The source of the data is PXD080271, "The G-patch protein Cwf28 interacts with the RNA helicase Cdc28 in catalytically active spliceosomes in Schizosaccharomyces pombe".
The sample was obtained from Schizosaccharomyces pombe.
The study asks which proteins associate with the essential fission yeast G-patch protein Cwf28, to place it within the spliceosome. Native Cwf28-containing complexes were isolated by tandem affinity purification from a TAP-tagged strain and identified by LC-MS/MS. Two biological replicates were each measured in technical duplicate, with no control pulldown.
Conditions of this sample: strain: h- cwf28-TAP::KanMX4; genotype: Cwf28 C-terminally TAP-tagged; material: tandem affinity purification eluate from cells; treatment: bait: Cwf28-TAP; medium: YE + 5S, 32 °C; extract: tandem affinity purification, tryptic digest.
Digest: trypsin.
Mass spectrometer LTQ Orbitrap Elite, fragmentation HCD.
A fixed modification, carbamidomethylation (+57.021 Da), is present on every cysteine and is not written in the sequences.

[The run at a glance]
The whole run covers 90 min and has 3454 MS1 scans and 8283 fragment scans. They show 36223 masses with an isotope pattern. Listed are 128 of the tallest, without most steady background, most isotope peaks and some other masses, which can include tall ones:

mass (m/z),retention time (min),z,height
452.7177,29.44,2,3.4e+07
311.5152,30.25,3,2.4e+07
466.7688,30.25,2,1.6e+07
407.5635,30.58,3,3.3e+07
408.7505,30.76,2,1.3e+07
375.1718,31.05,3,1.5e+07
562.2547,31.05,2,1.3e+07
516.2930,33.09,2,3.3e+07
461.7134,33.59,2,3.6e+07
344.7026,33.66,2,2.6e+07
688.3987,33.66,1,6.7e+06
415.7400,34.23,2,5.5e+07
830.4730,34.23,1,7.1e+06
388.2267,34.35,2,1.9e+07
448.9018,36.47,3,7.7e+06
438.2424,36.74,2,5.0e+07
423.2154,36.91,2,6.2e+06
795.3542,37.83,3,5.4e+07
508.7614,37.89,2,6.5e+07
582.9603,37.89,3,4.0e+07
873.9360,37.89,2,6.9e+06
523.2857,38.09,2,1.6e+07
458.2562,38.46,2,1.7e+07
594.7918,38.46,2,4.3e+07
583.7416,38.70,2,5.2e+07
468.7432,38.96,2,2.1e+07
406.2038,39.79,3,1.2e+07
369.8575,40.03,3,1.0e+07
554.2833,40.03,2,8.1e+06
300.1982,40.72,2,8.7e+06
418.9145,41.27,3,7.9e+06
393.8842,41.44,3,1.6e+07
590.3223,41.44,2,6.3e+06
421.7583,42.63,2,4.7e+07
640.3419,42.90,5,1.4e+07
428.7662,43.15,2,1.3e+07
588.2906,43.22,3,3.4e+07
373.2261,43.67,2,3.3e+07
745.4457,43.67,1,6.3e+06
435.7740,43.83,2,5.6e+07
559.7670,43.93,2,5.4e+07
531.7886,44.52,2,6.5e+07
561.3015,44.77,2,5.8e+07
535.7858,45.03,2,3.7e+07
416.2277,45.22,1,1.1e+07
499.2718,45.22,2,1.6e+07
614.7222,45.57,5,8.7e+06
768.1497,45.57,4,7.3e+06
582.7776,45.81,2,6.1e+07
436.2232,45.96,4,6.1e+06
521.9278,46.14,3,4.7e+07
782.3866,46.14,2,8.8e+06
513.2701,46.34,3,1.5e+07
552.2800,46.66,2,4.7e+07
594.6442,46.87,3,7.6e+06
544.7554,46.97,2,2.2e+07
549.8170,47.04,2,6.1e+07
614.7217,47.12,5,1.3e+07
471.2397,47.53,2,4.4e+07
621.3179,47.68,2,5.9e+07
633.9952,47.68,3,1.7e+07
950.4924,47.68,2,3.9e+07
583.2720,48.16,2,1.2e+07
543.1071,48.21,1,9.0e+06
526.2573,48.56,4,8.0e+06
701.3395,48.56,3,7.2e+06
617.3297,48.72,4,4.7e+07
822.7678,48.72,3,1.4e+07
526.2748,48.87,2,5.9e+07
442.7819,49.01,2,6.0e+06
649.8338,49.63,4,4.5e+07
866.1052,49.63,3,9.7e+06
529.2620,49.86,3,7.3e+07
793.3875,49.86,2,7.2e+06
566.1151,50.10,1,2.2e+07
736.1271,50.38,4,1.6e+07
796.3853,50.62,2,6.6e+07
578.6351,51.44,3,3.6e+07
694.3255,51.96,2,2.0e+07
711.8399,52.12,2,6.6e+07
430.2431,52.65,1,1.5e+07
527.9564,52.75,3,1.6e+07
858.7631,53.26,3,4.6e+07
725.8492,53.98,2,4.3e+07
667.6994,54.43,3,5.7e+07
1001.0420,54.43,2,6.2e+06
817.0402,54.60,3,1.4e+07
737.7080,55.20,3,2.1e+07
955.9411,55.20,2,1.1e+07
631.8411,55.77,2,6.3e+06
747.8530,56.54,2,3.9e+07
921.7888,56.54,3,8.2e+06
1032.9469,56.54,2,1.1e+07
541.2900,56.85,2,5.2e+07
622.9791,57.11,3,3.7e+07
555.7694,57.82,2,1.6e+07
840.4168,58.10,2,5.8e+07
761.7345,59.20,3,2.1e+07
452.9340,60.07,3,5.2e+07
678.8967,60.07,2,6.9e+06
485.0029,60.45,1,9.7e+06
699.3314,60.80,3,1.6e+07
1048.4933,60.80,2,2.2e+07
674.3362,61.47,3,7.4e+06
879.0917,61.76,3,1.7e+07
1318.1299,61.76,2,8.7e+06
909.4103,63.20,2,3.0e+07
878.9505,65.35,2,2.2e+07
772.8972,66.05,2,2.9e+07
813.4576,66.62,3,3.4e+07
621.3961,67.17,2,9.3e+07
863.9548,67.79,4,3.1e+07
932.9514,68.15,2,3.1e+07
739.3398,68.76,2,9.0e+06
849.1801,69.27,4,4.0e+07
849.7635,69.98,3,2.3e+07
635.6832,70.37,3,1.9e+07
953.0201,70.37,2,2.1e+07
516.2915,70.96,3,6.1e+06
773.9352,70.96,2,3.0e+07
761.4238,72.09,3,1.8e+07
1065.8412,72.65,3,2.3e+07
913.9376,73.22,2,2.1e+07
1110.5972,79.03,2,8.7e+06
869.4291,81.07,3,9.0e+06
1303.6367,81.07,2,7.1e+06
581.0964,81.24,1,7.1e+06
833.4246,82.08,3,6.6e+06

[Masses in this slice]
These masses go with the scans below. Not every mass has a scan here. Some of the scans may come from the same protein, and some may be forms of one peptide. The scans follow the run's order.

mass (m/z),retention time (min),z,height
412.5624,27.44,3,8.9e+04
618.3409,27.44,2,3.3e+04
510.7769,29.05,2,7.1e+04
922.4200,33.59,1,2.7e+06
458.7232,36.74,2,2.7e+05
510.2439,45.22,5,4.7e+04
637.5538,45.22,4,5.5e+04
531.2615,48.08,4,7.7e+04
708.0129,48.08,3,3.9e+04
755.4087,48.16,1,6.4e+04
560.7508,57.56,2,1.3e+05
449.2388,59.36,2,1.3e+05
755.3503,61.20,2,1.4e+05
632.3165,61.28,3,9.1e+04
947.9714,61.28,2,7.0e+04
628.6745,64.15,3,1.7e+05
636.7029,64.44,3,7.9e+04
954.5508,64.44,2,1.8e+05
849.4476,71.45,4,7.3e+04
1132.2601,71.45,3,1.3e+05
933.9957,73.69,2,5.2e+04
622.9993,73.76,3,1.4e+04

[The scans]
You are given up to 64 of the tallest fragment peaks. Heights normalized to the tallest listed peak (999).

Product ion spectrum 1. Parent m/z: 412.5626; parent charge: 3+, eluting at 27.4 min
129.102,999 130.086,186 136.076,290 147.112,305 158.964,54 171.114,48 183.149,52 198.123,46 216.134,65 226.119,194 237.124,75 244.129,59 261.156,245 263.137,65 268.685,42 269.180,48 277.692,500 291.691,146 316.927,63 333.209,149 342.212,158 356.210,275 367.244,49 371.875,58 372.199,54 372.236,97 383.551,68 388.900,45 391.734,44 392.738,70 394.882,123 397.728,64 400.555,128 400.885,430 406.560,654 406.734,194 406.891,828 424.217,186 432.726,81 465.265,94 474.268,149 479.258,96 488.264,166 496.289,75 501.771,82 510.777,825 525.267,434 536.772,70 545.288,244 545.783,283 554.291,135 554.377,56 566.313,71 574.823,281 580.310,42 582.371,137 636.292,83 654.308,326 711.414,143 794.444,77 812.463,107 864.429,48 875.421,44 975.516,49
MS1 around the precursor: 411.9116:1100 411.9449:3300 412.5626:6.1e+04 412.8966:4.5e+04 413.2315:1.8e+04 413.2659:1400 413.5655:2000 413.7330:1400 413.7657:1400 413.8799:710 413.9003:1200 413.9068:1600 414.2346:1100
Fragment annotation: {"147.112": "y1+", "261.156": "y2+", "424.217": "y3+", "525.267": "y4+", "263.137": "y4++", "654.308": "y5+", "432.726": "y7++", "510.777": "y8++", "574.823": "y9++", "383.551": "y9+++", "216.134": "b2+", "372.236": "b3+", "582.371": "b5+", "291.691": "b5++", "711.414": "b6+", "356.210": "b6++", "812.463": "b7+", "406.734": "b7++", "975.516": "b8+", "488.264": "b8++", "545.288": "b9++", "129.102": "y1-H2O+", "130.086": "y1-NH3+", "244.129": "y2-NH3+", "636.292": "y5-H2O+", "501.771": "y8-H2O++", "566.313": "y9-NH3++", "198.123": "b2-H2O+", "794.444": "b7-H2O+", "397.728": "b7-H2O++", "479.258": "b8-H2O++", "536.772": "b9-NH3++", "554.377": "a5+", "406.560": "precursor-H2O+++", "406.891": "precursor-NH3+++", "367.244": "int RPI", "496.289": "int RPIE", "136.076": "immonium Y"}
Likeliest peptide: SKRPIETYNK
Est. probability: 0.99
Source protein: Pre-mRNA-splicing factor cwf11 (cwf11, O94508)

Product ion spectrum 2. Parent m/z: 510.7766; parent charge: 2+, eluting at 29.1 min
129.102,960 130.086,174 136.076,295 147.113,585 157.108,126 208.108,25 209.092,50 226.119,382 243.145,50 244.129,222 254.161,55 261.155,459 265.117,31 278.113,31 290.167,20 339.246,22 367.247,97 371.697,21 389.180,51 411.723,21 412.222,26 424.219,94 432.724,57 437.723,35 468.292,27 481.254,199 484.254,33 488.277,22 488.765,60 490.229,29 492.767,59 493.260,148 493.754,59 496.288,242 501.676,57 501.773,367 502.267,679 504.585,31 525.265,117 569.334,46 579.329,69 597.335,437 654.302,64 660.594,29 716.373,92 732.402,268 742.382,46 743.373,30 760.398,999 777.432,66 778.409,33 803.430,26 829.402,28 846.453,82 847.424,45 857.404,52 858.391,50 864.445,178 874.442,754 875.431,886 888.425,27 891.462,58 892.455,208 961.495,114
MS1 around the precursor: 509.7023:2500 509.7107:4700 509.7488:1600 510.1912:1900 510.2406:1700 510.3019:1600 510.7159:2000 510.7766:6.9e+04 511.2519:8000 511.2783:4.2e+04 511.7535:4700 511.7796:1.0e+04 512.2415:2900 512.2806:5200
Relative to scan 1, the neutral mass is about 215.13 Da lighter. Shared peaks include that scan's y1+, y2+, y3+, y4+ and y7++. Moved by the same mass, divided by the ion's charge: that scan's b5+ to 367.247 (b3+ here), b6+ to 496.288 (b4+ here), b7+ to 597.335 (b5+ here), b8+ to 760.398 (b6+ here), b9++ to 437.723 (b7++ here).
Fragment annotation: {"147.113": "y1+", "261.155": "y2+", "424.219": "y3+", "525.265": "y4+", "864.445": "y7+", "432.724": "y7++", "254.161": "b2+", "367.247": "b3+", "496.288": "b4+", "597.335": "b5+", "760.398": "b6+", "874.442": "b7+", "437.723": "b7++", "129.102": "y1-H2O+", "130.086": "y1-NH3+", "243.145": "y2-H2O+", "244.129": "y2-NH3+", "847.424": "y7-NH3+", "579.329": "b5-H2O+", "290.167": "b5-H2O++", "742.382": "b6-H2O+", "743.373": "b6-NH3+", "371.697": "b6-H2O++", "468.292": "a4+", "732.402": "a6+", "501.773": "precursor-H2O++", "502.267": "precursor-NH3++", "265.117": "int TY", "278.113": "int YN", "136.076": "immonium Y"}
Likeliest peptide: RPIETYNK
Est. probability: 0.99
Source protein: Pre-mRNA-splicing factor cwf11 (cwf11, O94508)

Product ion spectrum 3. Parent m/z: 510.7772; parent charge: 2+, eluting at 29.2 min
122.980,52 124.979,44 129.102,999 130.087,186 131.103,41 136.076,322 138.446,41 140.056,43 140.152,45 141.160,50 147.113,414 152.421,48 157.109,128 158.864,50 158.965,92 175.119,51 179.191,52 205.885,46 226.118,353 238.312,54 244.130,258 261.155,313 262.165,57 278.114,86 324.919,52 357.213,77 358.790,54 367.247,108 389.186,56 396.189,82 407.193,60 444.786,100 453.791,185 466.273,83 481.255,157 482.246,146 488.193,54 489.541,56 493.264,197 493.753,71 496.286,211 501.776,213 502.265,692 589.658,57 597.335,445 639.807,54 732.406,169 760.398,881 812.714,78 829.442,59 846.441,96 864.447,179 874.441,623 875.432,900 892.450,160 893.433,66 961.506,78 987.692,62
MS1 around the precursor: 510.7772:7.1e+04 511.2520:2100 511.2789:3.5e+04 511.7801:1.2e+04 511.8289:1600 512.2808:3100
The same precursor as scan 2 and at about the same time. Shared peaks include scan 2's b3+, b4+, b5+, b6+, b7+, y1+, y2+ and y7+.
Fragment annotation: {"147.113": "y1+", "261.155": "y2+", "864.447": "y7+", "367.247": "b3+", "496.286": "b4+", "597.335": "b5+", "760.398": "b6+", "874.441": "b7+", "129.102": "y1-H2O+", "130.087": "y1-NH3+", "244.130": "y2-NH3+", "407.193": "y3-NH3+", "846.441": "y7-H2O+", "732.406": "a6+", "501.776": "precursor-H2O++", "502.265": "precursor-NH3++", "278.114": "int YN", "136.076": "immonium Y"}
Likeliest peptide: RPIETYNK
Est. probability: 0.99
Source protein: Pre-mRNA-splicing factor cwf11 (cwf11, O94508)

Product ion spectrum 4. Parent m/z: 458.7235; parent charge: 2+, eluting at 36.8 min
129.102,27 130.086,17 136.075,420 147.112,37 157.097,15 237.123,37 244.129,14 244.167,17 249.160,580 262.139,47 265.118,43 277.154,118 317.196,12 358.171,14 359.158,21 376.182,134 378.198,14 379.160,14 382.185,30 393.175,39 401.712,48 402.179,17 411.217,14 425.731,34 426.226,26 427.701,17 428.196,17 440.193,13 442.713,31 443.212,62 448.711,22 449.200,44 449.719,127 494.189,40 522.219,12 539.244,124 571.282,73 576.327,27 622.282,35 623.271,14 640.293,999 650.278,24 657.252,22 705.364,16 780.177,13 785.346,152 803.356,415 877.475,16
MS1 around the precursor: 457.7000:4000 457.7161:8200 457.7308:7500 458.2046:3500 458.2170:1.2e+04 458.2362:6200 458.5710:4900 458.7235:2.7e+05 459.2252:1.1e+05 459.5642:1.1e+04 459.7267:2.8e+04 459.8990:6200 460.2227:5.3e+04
Fragment annotation: {"147.112": "y1+", "262.139": "y2+", "376.182": "y3+", "539.244": "y4+", "640.293": "y5+", "803.356": "y6+", "402.179": "y6++", "277.154": "b2+", "378.198": "b3+", "129.102": "y1-H2O+", "130.086": "y1-NH3+", "244.129": "y2-H2O+", "358.171": "y3-H2O+", "359.158": "y3-NH3+", "522.219": "y4-NH3+", "622.282": "y5-H2O+", "623.271": "y5-NH3+", "785.346": "y6-H2O+", "393.175": "y6-H2O++", "249.160": "a2+", "449.719": "precursor-H2O++", "237.123": "int YT-CO", "265.118": "int YT", "379.160": "int TYN", "494.189": "int TYND", "136.075": "immonium Y"}
Likeliest peptide: LYTYNDK
Est. probability: 0.99
Source protein: Pre-mRNA-splicing factor cwf11 (cwf11, O94508)

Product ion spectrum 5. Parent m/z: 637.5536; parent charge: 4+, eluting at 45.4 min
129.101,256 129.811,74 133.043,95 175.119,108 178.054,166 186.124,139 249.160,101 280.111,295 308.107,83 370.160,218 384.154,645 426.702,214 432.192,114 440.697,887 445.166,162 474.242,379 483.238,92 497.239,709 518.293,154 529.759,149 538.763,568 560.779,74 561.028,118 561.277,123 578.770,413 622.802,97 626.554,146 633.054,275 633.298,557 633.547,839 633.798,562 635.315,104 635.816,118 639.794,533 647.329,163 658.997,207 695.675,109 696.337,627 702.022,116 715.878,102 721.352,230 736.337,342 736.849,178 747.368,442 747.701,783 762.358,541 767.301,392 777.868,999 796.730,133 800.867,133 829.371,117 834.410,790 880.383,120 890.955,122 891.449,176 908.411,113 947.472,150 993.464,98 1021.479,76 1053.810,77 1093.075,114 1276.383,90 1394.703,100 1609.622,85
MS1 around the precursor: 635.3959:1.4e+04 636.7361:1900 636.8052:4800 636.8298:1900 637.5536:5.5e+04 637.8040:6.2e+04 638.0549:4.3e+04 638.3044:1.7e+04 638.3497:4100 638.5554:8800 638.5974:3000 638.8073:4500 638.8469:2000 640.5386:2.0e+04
Fragment annotation: {"175.119": "y1+", "518.293": "y4+", "647.329": "y5+", "762.358": "y6+", "947.472": "y8+", "474.242": "y8++", "538.763": "y9++", "639.794": "y11++", "696.337": "y12++", "777.868": "y13++", "834.410": "y14++", "890.955": "y15++", "658.997": "y17+++", "747.368": "y19+++", "560.779": "y19++++", "308.107": "b2+", "445.166": "b3+", "767.301": "b6+", "384.154": "b6++", "880.383": "b7+", "440.697": "b7++", "993.464": "b8+", "497.239": "b8++", "578.770": "b9++", "635.315": "b10++", "736.337": "b12++", "800.867": "b13++", "829.371": "b14++", "529.759": "y9-H2O++", "432.192": "b7-NH3++", "133.043": "a1+", "280.111": "a2+", "633.054": "precursor-H2O++++", "633.298": "precursor-NH3++++", "186.124": "int GK", "561.028": "y19++++ iso1", "561.277": "y19++++ iso2", "633.547": "precursor-NH3++++ iso1", "633.798": "precursor-NH3++++ iso2", "635.816": "b10++ iso1", "747.701": "y19+++ iso1", "891.449": "y15++ iso1"}
Likeliest peptide: CFHQGHLLYLSDEGKDETLER
Est. probability: 0.99
Source protein: Pre-mRNA-splicing factor cwf11 (cwf11, O94508)

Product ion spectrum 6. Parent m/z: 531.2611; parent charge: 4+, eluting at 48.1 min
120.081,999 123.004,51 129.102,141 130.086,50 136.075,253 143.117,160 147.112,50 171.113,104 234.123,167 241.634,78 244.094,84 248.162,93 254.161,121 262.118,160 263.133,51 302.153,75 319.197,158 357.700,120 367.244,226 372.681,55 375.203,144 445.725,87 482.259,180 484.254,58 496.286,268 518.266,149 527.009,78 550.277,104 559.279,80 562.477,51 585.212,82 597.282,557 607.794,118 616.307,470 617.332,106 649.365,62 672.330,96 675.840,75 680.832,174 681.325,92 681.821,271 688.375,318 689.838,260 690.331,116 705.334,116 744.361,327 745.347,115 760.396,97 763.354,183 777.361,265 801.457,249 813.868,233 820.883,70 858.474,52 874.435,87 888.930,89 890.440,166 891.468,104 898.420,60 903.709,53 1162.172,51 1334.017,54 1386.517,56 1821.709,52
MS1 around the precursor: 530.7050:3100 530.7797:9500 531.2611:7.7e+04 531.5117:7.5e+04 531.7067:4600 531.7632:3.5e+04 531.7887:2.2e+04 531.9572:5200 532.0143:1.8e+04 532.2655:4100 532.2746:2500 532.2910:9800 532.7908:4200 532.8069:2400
Against scan 3, this peptide measures about 1101.48 Da heavier. The peaks in common include that scan's b3+, b4+, b6+, b7+ and y1+.
Fragment annotation: {"147.112": "y1+", "248.162": "y2+", "319.197": "y3+", "482.259": "y4+", "241.634": "y4++", "597.282": "y5+", "744.361": "y6+", "372.681": "y6++", "681.821": "y11++", "763.354": "y12++", "813.868": "y13++", "254.161": "b2+", "367.244": "b3+", "496.286": "b4+", "760.396": "b6+", "874.435": "b7+", "559.279": "b9++", "616.307": "b10++", "689.838": "b11++", "820.883": "b13++", "129.102": "y1-H2O+", "130.086": "y1-NH3+", "550.277": "b9-H2O++", "607.794": "b10-NH3++", "680.832": "b11-H2O++", "681.325": "b11-NH3++", "527.009": "precursor-NH3++++", "234.123": "int NF-CO", "262.118": "int NF", "120.081": "immonium F", "136.075": "immonium Y"}
Likeliest peptide: RPIETYNKDNFFDYATK
Est. probability: 0.99
Source protein: Pre-mRNA-splicing factor cwf11 (cwf11, O94508)

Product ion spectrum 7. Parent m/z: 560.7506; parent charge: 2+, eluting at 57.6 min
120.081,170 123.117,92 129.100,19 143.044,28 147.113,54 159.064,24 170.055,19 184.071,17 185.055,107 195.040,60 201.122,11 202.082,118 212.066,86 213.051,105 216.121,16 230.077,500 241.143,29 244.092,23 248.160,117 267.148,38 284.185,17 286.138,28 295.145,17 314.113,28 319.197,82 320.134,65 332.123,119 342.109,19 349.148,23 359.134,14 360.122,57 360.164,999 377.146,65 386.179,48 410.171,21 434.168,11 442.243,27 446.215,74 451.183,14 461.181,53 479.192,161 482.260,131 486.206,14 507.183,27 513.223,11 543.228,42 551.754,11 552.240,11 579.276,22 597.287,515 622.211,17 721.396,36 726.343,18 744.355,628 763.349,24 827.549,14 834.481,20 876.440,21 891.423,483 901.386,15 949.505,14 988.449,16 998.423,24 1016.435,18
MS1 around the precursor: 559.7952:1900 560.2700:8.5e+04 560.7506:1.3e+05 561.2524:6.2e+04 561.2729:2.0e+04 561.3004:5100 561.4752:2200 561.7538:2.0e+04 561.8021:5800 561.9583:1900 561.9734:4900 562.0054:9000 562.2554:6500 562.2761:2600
Relative to scan 6, the neutral mass is about 1001.53 Da lighter. Recurring here: that scan's y1+, y2+, y3+, y4+, y5+ and y6+.
Fragment annotation: {"147.113": "y1+", "248.160": "y2+", "319.197": "y3+", "482.260": "y4+", "597.287": "y5+", "744.355": "y6+", "891.423": "y7+", "446.215": "y7++", "230.077": "b2+", "377.146": "b3+", "129.100": "y1-H2O+", "579.276": "y5-H2O+", "726.343": "y6-H2O+", "988.449": "y8-NH3+", "212.066": "b2-H2O+", "213.051": "b2-NH3+", "359.134": "b3-H2O+", "360.122": "b3-NH3+", "507.183": "b4-NH3+", "622.211": "b5-NH3+", "202.082": "a2+", "349.148": "a3+", "552.240": "precursor-NH3++", "267.148": "int FF-CO", "295.145": "int FF", "410.171": "int FFD", "451.183": "int DYAT", "120.081": "immonium F"}
Likeliest peptide: DNFFDYATK
Est. probability: 0.99
Source protein: Pre-mRNA-splicing factor cwf11 (cwf11, O94508)

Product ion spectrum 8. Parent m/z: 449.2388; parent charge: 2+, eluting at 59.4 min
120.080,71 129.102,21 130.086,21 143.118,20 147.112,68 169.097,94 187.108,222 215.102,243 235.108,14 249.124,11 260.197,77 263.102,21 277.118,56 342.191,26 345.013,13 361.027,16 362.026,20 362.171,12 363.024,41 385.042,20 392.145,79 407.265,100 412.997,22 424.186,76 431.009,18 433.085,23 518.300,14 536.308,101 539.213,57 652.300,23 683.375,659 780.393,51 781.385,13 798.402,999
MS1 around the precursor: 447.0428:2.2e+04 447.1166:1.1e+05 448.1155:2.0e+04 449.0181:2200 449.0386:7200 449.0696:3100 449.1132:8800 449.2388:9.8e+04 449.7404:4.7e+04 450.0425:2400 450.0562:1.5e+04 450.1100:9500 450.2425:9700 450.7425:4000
Fragment annotation: {"147.112": "y1+", "260.197": "y2+", "407.265": "y3+", "536.308": "y4+", "683.375": "y5+", "342.191": "y5++", "798.402": "y6+", "215.102": "b2+", "362.171": "b3+", "129.102": "y1-H2O+", "130.086": "y1-NH3+", "518.300": "y4-H2O+", "780.393": "y6-H2O+", "187.108": "a2+", "235.108": "int DF-CO", "249.124": "int FE-CO", "263.102": "int DF", "277.118": "int FE", "392.145": "int DFE", "424.186": "int FEF", "539.213": "int DFEF", "120.080": "immonium F"}
Likeliest peptide: VDFEFLK
Est. probability: 0.99
Source protein: Pre-mRNA-splicing factor cwf11 (cwf11, O94508)

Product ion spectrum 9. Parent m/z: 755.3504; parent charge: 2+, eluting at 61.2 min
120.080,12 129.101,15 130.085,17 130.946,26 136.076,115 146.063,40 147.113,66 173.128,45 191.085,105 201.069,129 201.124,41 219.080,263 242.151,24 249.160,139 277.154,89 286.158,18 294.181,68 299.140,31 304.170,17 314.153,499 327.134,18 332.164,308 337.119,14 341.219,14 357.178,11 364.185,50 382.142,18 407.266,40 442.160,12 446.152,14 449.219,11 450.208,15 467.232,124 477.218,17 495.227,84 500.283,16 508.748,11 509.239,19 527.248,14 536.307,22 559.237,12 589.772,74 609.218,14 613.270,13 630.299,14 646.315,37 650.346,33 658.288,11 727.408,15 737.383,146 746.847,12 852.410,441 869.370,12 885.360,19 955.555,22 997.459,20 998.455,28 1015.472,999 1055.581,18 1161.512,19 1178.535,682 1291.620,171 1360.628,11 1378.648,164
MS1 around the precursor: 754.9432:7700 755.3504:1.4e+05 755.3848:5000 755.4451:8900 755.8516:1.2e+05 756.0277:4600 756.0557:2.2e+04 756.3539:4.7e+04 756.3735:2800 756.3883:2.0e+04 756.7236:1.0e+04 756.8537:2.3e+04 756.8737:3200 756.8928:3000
Fragment annotation: {"147.113": "y1+", "294.181": "y2+", "407.266": "y3+", "536.307": "y4+", "650.346": "y5+", "737.383": "y6+", "852.410": "y7+", "1015.472": "y8+", "1178.535": "y9+", "589.772": "y9++", "1291.620": "y10+", "646.315": "y10++", "1378.648": "y11+", "219.080": "b2+", "332.164": "b3+", "495.227": "b4+", "658.288": "b5+", "129.101": "y1-H2O+", "130.085": "y1-NH3+", "277.154": "y2-NH3+", "997.459": "y8-H2O+", "998.455": "y8-NH3+", "1161.512": "y9-NH3+", "201.069": "b2-H2O+", "314.153": "b3-H2O+", "477.218": "b4-H2O+", "191.085": "a2+", "304.170": "a3+", "467.232": "a4+", "630.299": "a5+", "173.128": "int SL-CO", "201.124": "int SL", "299.140": "int YY-CO", "327.134": "int YY", "357.178": "int NEL", "364.185": "int SLY", "442.160": "int YYD", "446.152": "int DSNE", "527.248": "int SLYY", "120.080": "immonium F", "136.076": "immonium Y"}
Likeliest peptide: MSLYYDSNELFK
Est. probability: 0.99
Source protein: Pre-mRNA-splicing factor cwf11 (cwf11, O94508)

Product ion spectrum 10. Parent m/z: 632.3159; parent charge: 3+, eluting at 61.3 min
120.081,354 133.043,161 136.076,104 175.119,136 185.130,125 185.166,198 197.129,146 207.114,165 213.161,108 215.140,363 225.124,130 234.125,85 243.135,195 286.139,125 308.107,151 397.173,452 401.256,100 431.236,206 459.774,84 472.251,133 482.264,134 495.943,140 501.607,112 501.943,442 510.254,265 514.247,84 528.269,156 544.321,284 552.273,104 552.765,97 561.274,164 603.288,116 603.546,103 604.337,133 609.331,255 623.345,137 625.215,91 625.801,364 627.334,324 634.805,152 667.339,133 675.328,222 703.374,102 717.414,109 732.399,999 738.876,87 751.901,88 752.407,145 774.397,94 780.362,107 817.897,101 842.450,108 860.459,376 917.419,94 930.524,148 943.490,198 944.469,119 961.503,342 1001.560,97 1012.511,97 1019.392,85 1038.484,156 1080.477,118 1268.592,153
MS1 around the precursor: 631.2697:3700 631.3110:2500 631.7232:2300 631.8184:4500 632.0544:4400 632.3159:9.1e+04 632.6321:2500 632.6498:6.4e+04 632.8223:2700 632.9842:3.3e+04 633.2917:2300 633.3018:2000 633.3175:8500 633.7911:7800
Fragment annotation: {"175.119": "y1+", "431.236": "y3+", "544.321": "y4+", "732.399": "y6+", "860.459": "y7+", "961.503": "y8+", "561.274": "y9++", "1268.592": "y10+", "634.805": "y10++", "243.135": "b2+", "528.269": "b5+", "627.334": "b6+", "774.397": "b7+", "842.450": "y7-H2O+", "943.490": "y8-H2O+", "944.469": "y8-NH3+", "472.251": "y8-H2O++", "552.273": "y9-H2O++", "552.765": "y9-NH3++", "625.801": "y10-H2O++", "675.328": "y11-H2O++", "817.897": "y14-H2O++", "225.124": "b2-H2O+", "397.173": "b4-H2O+", "510.254": "b5-H2O+", "609.331": "b6-H2O+", "215.140": "a2+", "185.166": "int LV-CO", "213.161": "int LV", "286.139": "int LGD", "308.107": "int FC", "120.081": "immonium F", "133.043": "immonium C(cam)"}
Likeliest peptide: ELGDLVFCTQTSLQQR
Est. probability: 0.99
Source protein: Pre-mRNA-splicing factor cwf11 (cwf11, O94508)

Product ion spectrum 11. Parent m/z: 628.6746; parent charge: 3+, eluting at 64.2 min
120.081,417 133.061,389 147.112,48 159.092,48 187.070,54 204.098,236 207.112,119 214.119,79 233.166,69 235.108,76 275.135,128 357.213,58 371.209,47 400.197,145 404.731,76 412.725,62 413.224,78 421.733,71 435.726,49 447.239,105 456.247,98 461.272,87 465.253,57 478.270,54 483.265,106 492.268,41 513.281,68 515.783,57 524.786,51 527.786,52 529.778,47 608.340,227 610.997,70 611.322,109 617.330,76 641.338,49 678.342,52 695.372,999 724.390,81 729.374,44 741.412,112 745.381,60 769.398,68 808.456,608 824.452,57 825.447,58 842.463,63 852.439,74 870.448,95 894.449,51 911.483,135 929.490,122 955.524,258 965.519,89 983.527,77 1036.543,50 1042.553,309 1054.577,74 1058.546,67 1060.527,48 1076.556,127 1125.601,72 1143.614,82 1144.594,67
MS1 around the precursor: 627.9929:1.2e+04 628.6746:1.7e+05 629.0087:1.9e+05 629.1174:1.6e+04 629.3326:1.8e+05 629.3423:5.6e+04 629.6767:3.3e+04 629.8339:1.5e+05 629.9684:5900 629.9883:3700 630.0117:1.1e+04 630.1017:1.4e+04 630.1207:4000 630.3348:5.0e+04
Fragment annotation: {"147.112": "y1+", "461.272": "y4+", "608.340": "y5+", "695.372": "y6+", "808.456": "y7+", "404.731": "y7++", "955.524": "y8+", "478.270": "y8++", "1042.553": "y9+", "1143.614": "y10+", "741.412": "b6+", "371.209": "b6++", "842.463": "b7+", "421.733": "b7++", "929.490": "b8+", "465.253": "b8++", "1076.556": "b9+", "769.398": "b13++", "678.342": "y6-NH3+", "1125.601": "y10-H2O+", "120.081": "b2-H2O++", "724.390": "b6-NH3+", "824.452": "b7-H2O+", "412.725": "b7-H2O++", "413.224": "b7-NH3++", "911.483": "b8-H2O+", "456.247": "b8-H2O++", "1058.546": "b9-H2O+", "529.778": "b9-H2O++", "207.112": "int SF-CO", "235.108": "int SF"}
Likeliest peptide: QKLEEITSFLSFNSLK
Est. probability: 0.99
Source protein: Pre-mRNA-splicing factor cwf11 (cwf11, O94508)

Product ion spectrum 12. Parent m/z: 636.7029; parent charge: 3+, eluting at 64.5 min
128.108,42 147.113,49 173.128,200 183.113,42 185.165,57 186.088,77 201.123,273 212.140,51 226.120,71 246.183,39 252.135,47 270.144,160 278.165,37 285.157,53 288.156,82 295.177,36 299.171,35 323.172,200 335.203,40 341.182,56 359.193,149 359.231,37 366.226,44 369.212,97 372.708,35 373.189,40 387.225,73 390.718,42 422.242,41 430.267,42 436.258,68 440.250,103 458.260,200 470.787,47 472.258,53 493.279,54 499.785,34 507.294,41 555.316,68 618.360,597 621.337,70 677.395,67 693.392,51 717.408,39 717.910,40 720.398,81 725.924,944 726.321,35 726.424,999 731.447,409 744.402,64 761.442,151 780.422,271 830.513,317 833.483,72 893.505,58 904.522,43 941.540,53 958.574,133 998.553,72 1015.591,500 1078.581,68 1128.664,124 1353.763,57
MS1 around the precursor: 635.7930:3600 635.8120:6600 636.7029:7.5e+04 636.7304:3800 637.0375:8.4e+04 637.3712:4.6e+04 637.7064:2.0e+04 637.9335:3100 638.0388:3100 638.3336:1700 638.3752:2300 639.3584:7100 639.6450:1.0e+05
Fragment annotation: {"147.113": "y1+", "246.183": "y2+", "618.360": "y5+", "731.447": "y6+", "366.226": "y6++", "830.513": "y7+", "958.574": "y8+", "1015.591": "y9+", "1128.664": "y10+", "1353.763": "y12+", "677.395": "y12++", "725.924": "y13++", "761.442": "y14++", "201.123": "b2+", "288.156": "b3+", "387.225": "b4+", "458.260": "b5+", "555.316": "b6+", "780.422": "b8+", "893.505": "b9+", "1078.581": "b11+", "941.540": "y8-NH3+", "998.553": "y9-NH3+", "499.785": "y9-NH3++", "717.408": "y13-NH3++", "183.113": "b2-H2O+", "270.144": "b3-H2O+", "369.212": "b4-H2O+", "440.250": "b5-H2O+", "173.128": "a2+", "359.231": "a4+", "430.267": "a5+", "186.088": "int GQ", "226.120": "int PQ", "285.157": "int GQV", "299.171": "int QIG", "323.172": "int PPQ", "359.193": "int TSVA", "373.189": "int PQF", "436.258": "int PPQI", "472.258": "int PQFV", "493.279": "int PPQIG", "621.337": "int PPQIGQ", "717.910": "y13-NH3++ iso1", "726.424": "y13++ iso1"}
Likeliest peptide: VTSVAPPQIGQVLPQFVK
Est. probability: 0.99
Source protein: Pre-mRNA-splicing factor cwf11 (cwf11, O94508)

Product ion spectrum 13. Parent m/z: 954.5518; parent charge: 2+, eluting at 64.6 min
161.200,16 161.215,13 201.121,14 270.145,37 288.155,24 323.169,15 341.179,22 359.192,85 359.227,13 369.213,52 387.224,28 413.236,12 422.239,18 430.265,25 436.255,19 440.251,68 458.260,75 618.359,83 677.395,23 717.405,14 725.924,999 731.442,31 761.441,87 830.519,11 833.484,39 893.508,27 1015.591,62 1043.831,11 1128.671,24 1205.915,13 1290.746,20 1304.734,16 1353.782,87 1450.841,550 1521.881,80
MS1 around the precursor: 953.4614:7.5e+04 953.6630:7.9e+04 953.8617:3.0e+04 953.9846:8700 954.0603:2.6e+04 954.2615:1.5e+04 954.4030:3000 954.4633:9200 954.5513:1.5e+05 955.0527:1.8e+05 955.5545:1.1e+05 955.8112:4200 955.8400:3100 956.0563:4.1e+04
The same neutral mass as scan 12, in a different charge state and at about the same time. The peaks in common include that scan's y6+, y7+, y9+, y10+, y12+, y12++, y13++ and y14++.
Fragment annotation: {"618.359": "y5+", "731.442": "y6+", "830.519": "y7+", "1015.591": "y9+", "1128.671": "y10+", "1353.782": "y12+", "677.395": "y12++", "1450.841": "y13+", "725.924": "y13++", "1521.881": "y14+", "761.441": "y14++", "201.121": "b2+", "288.155": "b3+", "387.224": "b4+", "458.260": "b5+", "893.508": "b9+", "1290.746": "b13+", "717.405": "y13-NH3++", "270.145": "b3-H2O+", "369.213": "b4-H2O+", "440.251": "b5-H2O+", "359.227": "a4+", "430.265": "a5+", "323.169": "int PPQ", "359.192": "int TSVA", "436.255": "int PPQI"}
Likeliest peptide: VTSVAPPQIGQVLPQFVK
Est. probability: 0.99
Source protein: Pre-mRNA-splicing factor cwf11 (cwf11, O94508)

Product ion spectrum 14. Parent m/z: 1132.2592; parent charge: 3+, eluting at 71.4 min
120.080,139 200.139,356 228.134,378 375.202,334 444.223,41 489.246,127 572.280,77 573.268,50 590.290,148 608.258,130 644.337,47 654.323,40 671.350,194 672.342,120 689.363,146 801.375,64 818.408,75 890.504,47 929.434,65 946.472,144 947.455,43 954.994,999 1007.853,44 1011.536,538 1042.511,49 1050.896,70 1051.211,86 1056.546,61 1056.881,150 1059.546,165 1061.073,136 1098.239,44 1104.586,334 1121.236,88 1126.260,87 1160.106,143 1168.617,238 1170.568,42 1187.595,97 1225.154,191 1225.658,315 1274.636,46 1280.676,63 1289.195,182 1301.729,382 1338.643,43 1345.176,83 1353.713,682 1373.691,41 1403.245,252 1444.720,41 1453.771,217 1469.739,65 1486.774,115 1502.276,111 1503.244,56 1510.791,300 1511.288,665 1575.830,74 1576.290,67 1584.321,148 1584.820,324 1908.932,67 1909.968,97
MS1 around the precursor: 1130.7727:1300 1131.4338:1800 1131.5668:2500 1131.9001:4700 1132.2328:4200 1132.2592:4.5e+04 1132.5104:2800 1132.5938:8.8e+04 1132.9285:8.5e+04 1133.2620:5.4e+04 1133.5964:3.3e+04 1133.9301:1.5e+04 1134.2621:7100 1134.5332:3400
Fragment annotation: {"1301.729": "y12+", "954.994": "y17++", "1011.536": "y18++", "1061.073": "y19++", "1104.586": "y20++", "1168.617": "y21++", "1225.154": "y22++", "1289.195": "y23++", "1353.713": "y24++", "1403.245": "y25++", "1453.771": "y26++", "1510.791": "y27++", "1584.321": "y28++", "1056.546": "y28+++", "228.134": "b2+", "375.202": "b3+", "489.246": "b4+", "590.290": "b5+", "689.363": "b6+", "818.408": "b7+", "946.472": "b8+", "1059.546": "b9+", "1187.595": "b10+", "1274.636": "b11+", "1373.691": "b12+", "1486.774": "b13+", "1160.106": "y21-NH3++", "1280.676": "y23-NH3++", "1502.276": "y27-NH3++", "572.280": "b5-H2O+", "573.268": "b5-NH3+", "671.350": "b6-H2O+", "672.342": "b6-NH3+", "801.375": "b7-NH3+", "929.434": "b8-NH3+", "1042.511": "b9-NH3+", "1170.568": "b10-NH3+", "1338.643": "b24-NH3++", "1503.244": "b27-NH3++", "200.139": "a2+", "1126.260": "precursor-H2O+++", "608.258": "int PNCHV", "120.080": "immonium F", "1056.881": "y28+++ iso1", "1225.658": "y22++ iso1", "1511.288": "y27++ iso1", "1584.820": "y28++ iso1"}
Likeliest peptide: NLFNTVEQLQSVLPNCHVPSNLSTESLLIK
Est. probability: 0.90
Source protein: Pre-mRNA-splicing factor cwf11 (cwf11, O94508)

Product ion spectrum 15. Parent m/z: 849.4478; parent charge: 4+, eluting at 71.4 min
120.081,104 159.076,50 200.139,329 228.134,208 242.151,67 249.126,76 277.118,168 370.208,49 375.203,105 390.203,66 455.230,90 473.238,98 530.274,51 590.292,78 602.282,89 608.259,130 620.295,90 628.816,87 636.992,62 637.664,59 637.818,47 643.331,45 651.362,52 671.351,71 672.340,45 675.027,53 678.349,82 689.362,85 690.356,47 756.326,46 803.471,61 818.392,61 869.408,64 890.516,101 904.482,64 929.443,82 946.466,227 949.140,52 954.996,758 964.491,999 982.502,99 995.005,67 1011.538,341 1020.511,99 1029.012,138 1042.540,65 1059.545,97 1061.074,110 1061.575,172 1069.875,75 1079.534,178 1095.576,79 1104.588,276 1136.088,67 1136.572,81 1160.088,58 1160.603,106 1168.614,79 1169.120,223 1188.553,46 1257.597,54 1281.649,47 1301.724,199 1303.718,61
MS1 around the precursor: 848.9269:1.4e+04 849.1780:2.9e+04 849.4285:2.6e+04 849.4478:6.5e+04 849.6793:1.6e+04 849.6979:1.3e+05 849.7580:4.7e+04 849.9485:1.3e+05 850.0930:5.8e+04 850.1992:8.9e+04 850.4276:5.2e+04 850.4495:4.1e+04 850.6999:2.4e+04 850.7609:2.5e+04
Same neutral mass as scan 14, at another charge and at about the same time. Shared peaks include that scan's b8+, b9+, y12+, y17++, y18++, y19++, y20++ and y21++.
Fragment annotation: {"890.516": "y8+", "1301.724": "y12+", "651.362": "y12++", "954.996": "y17++", "636.992": "y17+++", "1011.538": "y18++", "1061.074": "y19++", "1104.588": "y20++", "1168.614": "y21++", "228.134": "b2+", "375.203": "b3+", "590.292": "b5+", "689.362": "b6+", "818.392": "b7+", "946.466": "b8+", "1059.545": "b9+", "1095.576": "y20-H2O++", "1160.088": "y21-NH3++", "671.351": "b6-H2O+", "672.340": "b6-NH3+", "929.443": "b8-NH3+", "1257.597": "b11-NH3+", "200.139": "a2+", "242.151": "int QL", "370.208": "int QLQ", "608.259": "int PNCHV", "120.081": "immonium F", "1061.575": "y19++ iso1"}
Likeliest peptide: NLFNTVEQLQSVLPNCHVPSNLSTESLLIK
Est. probability: 0.90
Source protein: Pre-mRNA-splicing factor cwf11 (cwf11, O94508)
Likely co-fragmented peptide: EFLTEPDLASYSVIIIDEAHER, charge 3, m/z 849.76; its peaks: b2+ 277.118, b3+ 390.203, b5+ 620.295, y6+ 756.326, y7+ 869.408

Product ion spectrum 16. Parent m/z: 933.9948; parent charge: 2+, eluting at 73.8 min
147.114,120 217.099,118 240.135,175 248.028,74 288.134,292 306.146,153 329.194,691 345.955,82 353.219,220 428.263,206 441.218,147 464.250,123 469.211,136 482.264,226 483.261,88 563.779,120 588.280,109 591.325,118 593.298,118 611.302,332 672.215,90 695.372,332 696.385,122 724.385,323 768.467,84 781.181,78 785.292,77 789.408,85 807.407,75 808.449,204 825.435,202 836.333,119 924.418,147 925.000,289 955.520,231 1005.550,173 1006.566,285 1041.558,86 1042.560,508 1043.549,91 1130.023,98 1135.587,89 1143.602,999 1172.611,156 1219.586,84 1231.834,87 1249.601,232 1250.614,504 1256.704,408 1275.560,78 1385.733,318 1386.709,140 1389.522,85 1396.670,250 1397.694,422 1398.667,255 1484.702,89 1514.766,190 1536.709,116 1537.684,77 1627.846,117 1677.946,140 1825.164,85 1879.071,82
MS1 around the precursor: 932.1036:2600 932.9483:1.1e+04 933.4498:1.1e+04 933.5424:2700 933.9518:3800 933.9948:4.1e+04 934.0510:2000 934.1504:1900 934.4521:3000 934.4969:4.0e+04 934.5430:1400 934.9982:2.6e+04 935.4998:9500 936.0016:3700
Against scan 11, this peptide measures about 17.03 Da lighter. Shared peaks include scan 11's y1+, y6+, y7+, y8+, y9+ and y10+. Moved by the same mass: that scan's b6+ to 724.385, b7+ to 825.435.
Fragment annotation: {"147.114": "y1+", "695.372": "y6+", "808.449": "y7+", "955.520": "y8+", "1042.560": "y9+", "1143.602": "y10+", "1256.704": "y11+", "1385.733": "y12+", "1514.766": "y13+", "1627.846": "y14+", "240.135": "b2+", "353.219": "b3+", "482.264": "b4+", "611.302": "b5+", "724.385": "b6+", "825.435": "b7+", "1172.611": "b10+", "591.325": "y5-NH3+", "464.250": "b4-H2O+", "593.298": "b5-H2O+", "925.000": "precursor-H2O++"}
Likeliest peptide: (-17.03)-QKLEEITSFLSFNSLK
Est. probability: 0.99
Source protein: Pre-mRNA-splicing factor cwf11 (cwf11, O94508)

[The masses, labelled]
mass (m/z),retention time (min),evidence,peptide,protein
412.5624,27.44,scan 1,SKRPIETYNK,cwf11
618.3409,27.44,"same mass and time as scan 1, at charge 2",SKRPIETYNK,cwf11
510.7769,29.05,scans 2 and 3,RPIETYNK,cwf11
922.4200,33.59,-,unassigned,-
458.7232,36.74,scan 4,LYTYNDK,cwf11
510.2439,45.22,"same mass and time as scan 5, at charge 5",CFHQGHLLYLSDEGKDETLER,cwf11
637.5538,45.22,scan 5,CFHQGHLLYLSDEGKDETLER,cwf11
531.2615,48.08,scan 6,RPIETYNKDNFFDYATK,cwf11
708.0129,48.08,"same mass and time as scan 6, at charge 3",RPIETYNKDNFFDYATK,cwf11
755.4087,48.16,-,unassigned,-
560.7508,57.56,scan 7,DNFFDYATK,cwf11
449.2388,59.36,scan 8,VDFEFLK,cwf11
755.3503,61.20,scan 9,MSLYYDSNELFK,cwf11
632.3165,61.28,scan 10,ELGDLVFCTQTSLQQR,cwf11
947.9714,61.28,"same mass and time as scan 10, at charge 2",ELGDLVFCTQTSLQQR,cwf11
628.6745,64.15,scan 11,QKLEEITSFLSFNSLK,cwf11
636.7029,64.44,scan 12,VTSVAPPQIGQVLPQFVK,cwf11
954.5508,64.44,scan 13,VTSVAPPQIGQVLPQFVK,cwf11
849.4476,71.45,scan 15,NLFNTVEQLQSVLPNCHVPSNLSTESLLIK,cwf11
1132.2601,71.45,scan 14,NLFNTVEQLQSVLPNCHVPSNLSTESLLIK,cwf11
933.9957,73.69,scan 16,(-17.03)-QKLEEITSFLSFNSLK,cwf11
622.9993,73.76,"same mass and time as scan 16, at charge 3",(-17.03)-QKLEEITSFLSFNSLK,cwf11

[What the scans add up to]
- Scans 1, 2, 3, 4, 5, 6, 7, 8, 9, 10, 11, 12, 13, 14, 15 and 16: 12 peptides of Pre-mRNA-splicing factor cwf11 (cwf11, O94508). These scans cover residues 257-268, 317-348, 368-374, 485-502, 669-698, 724-730, 796-816 and 895-913 of its 1284 residues.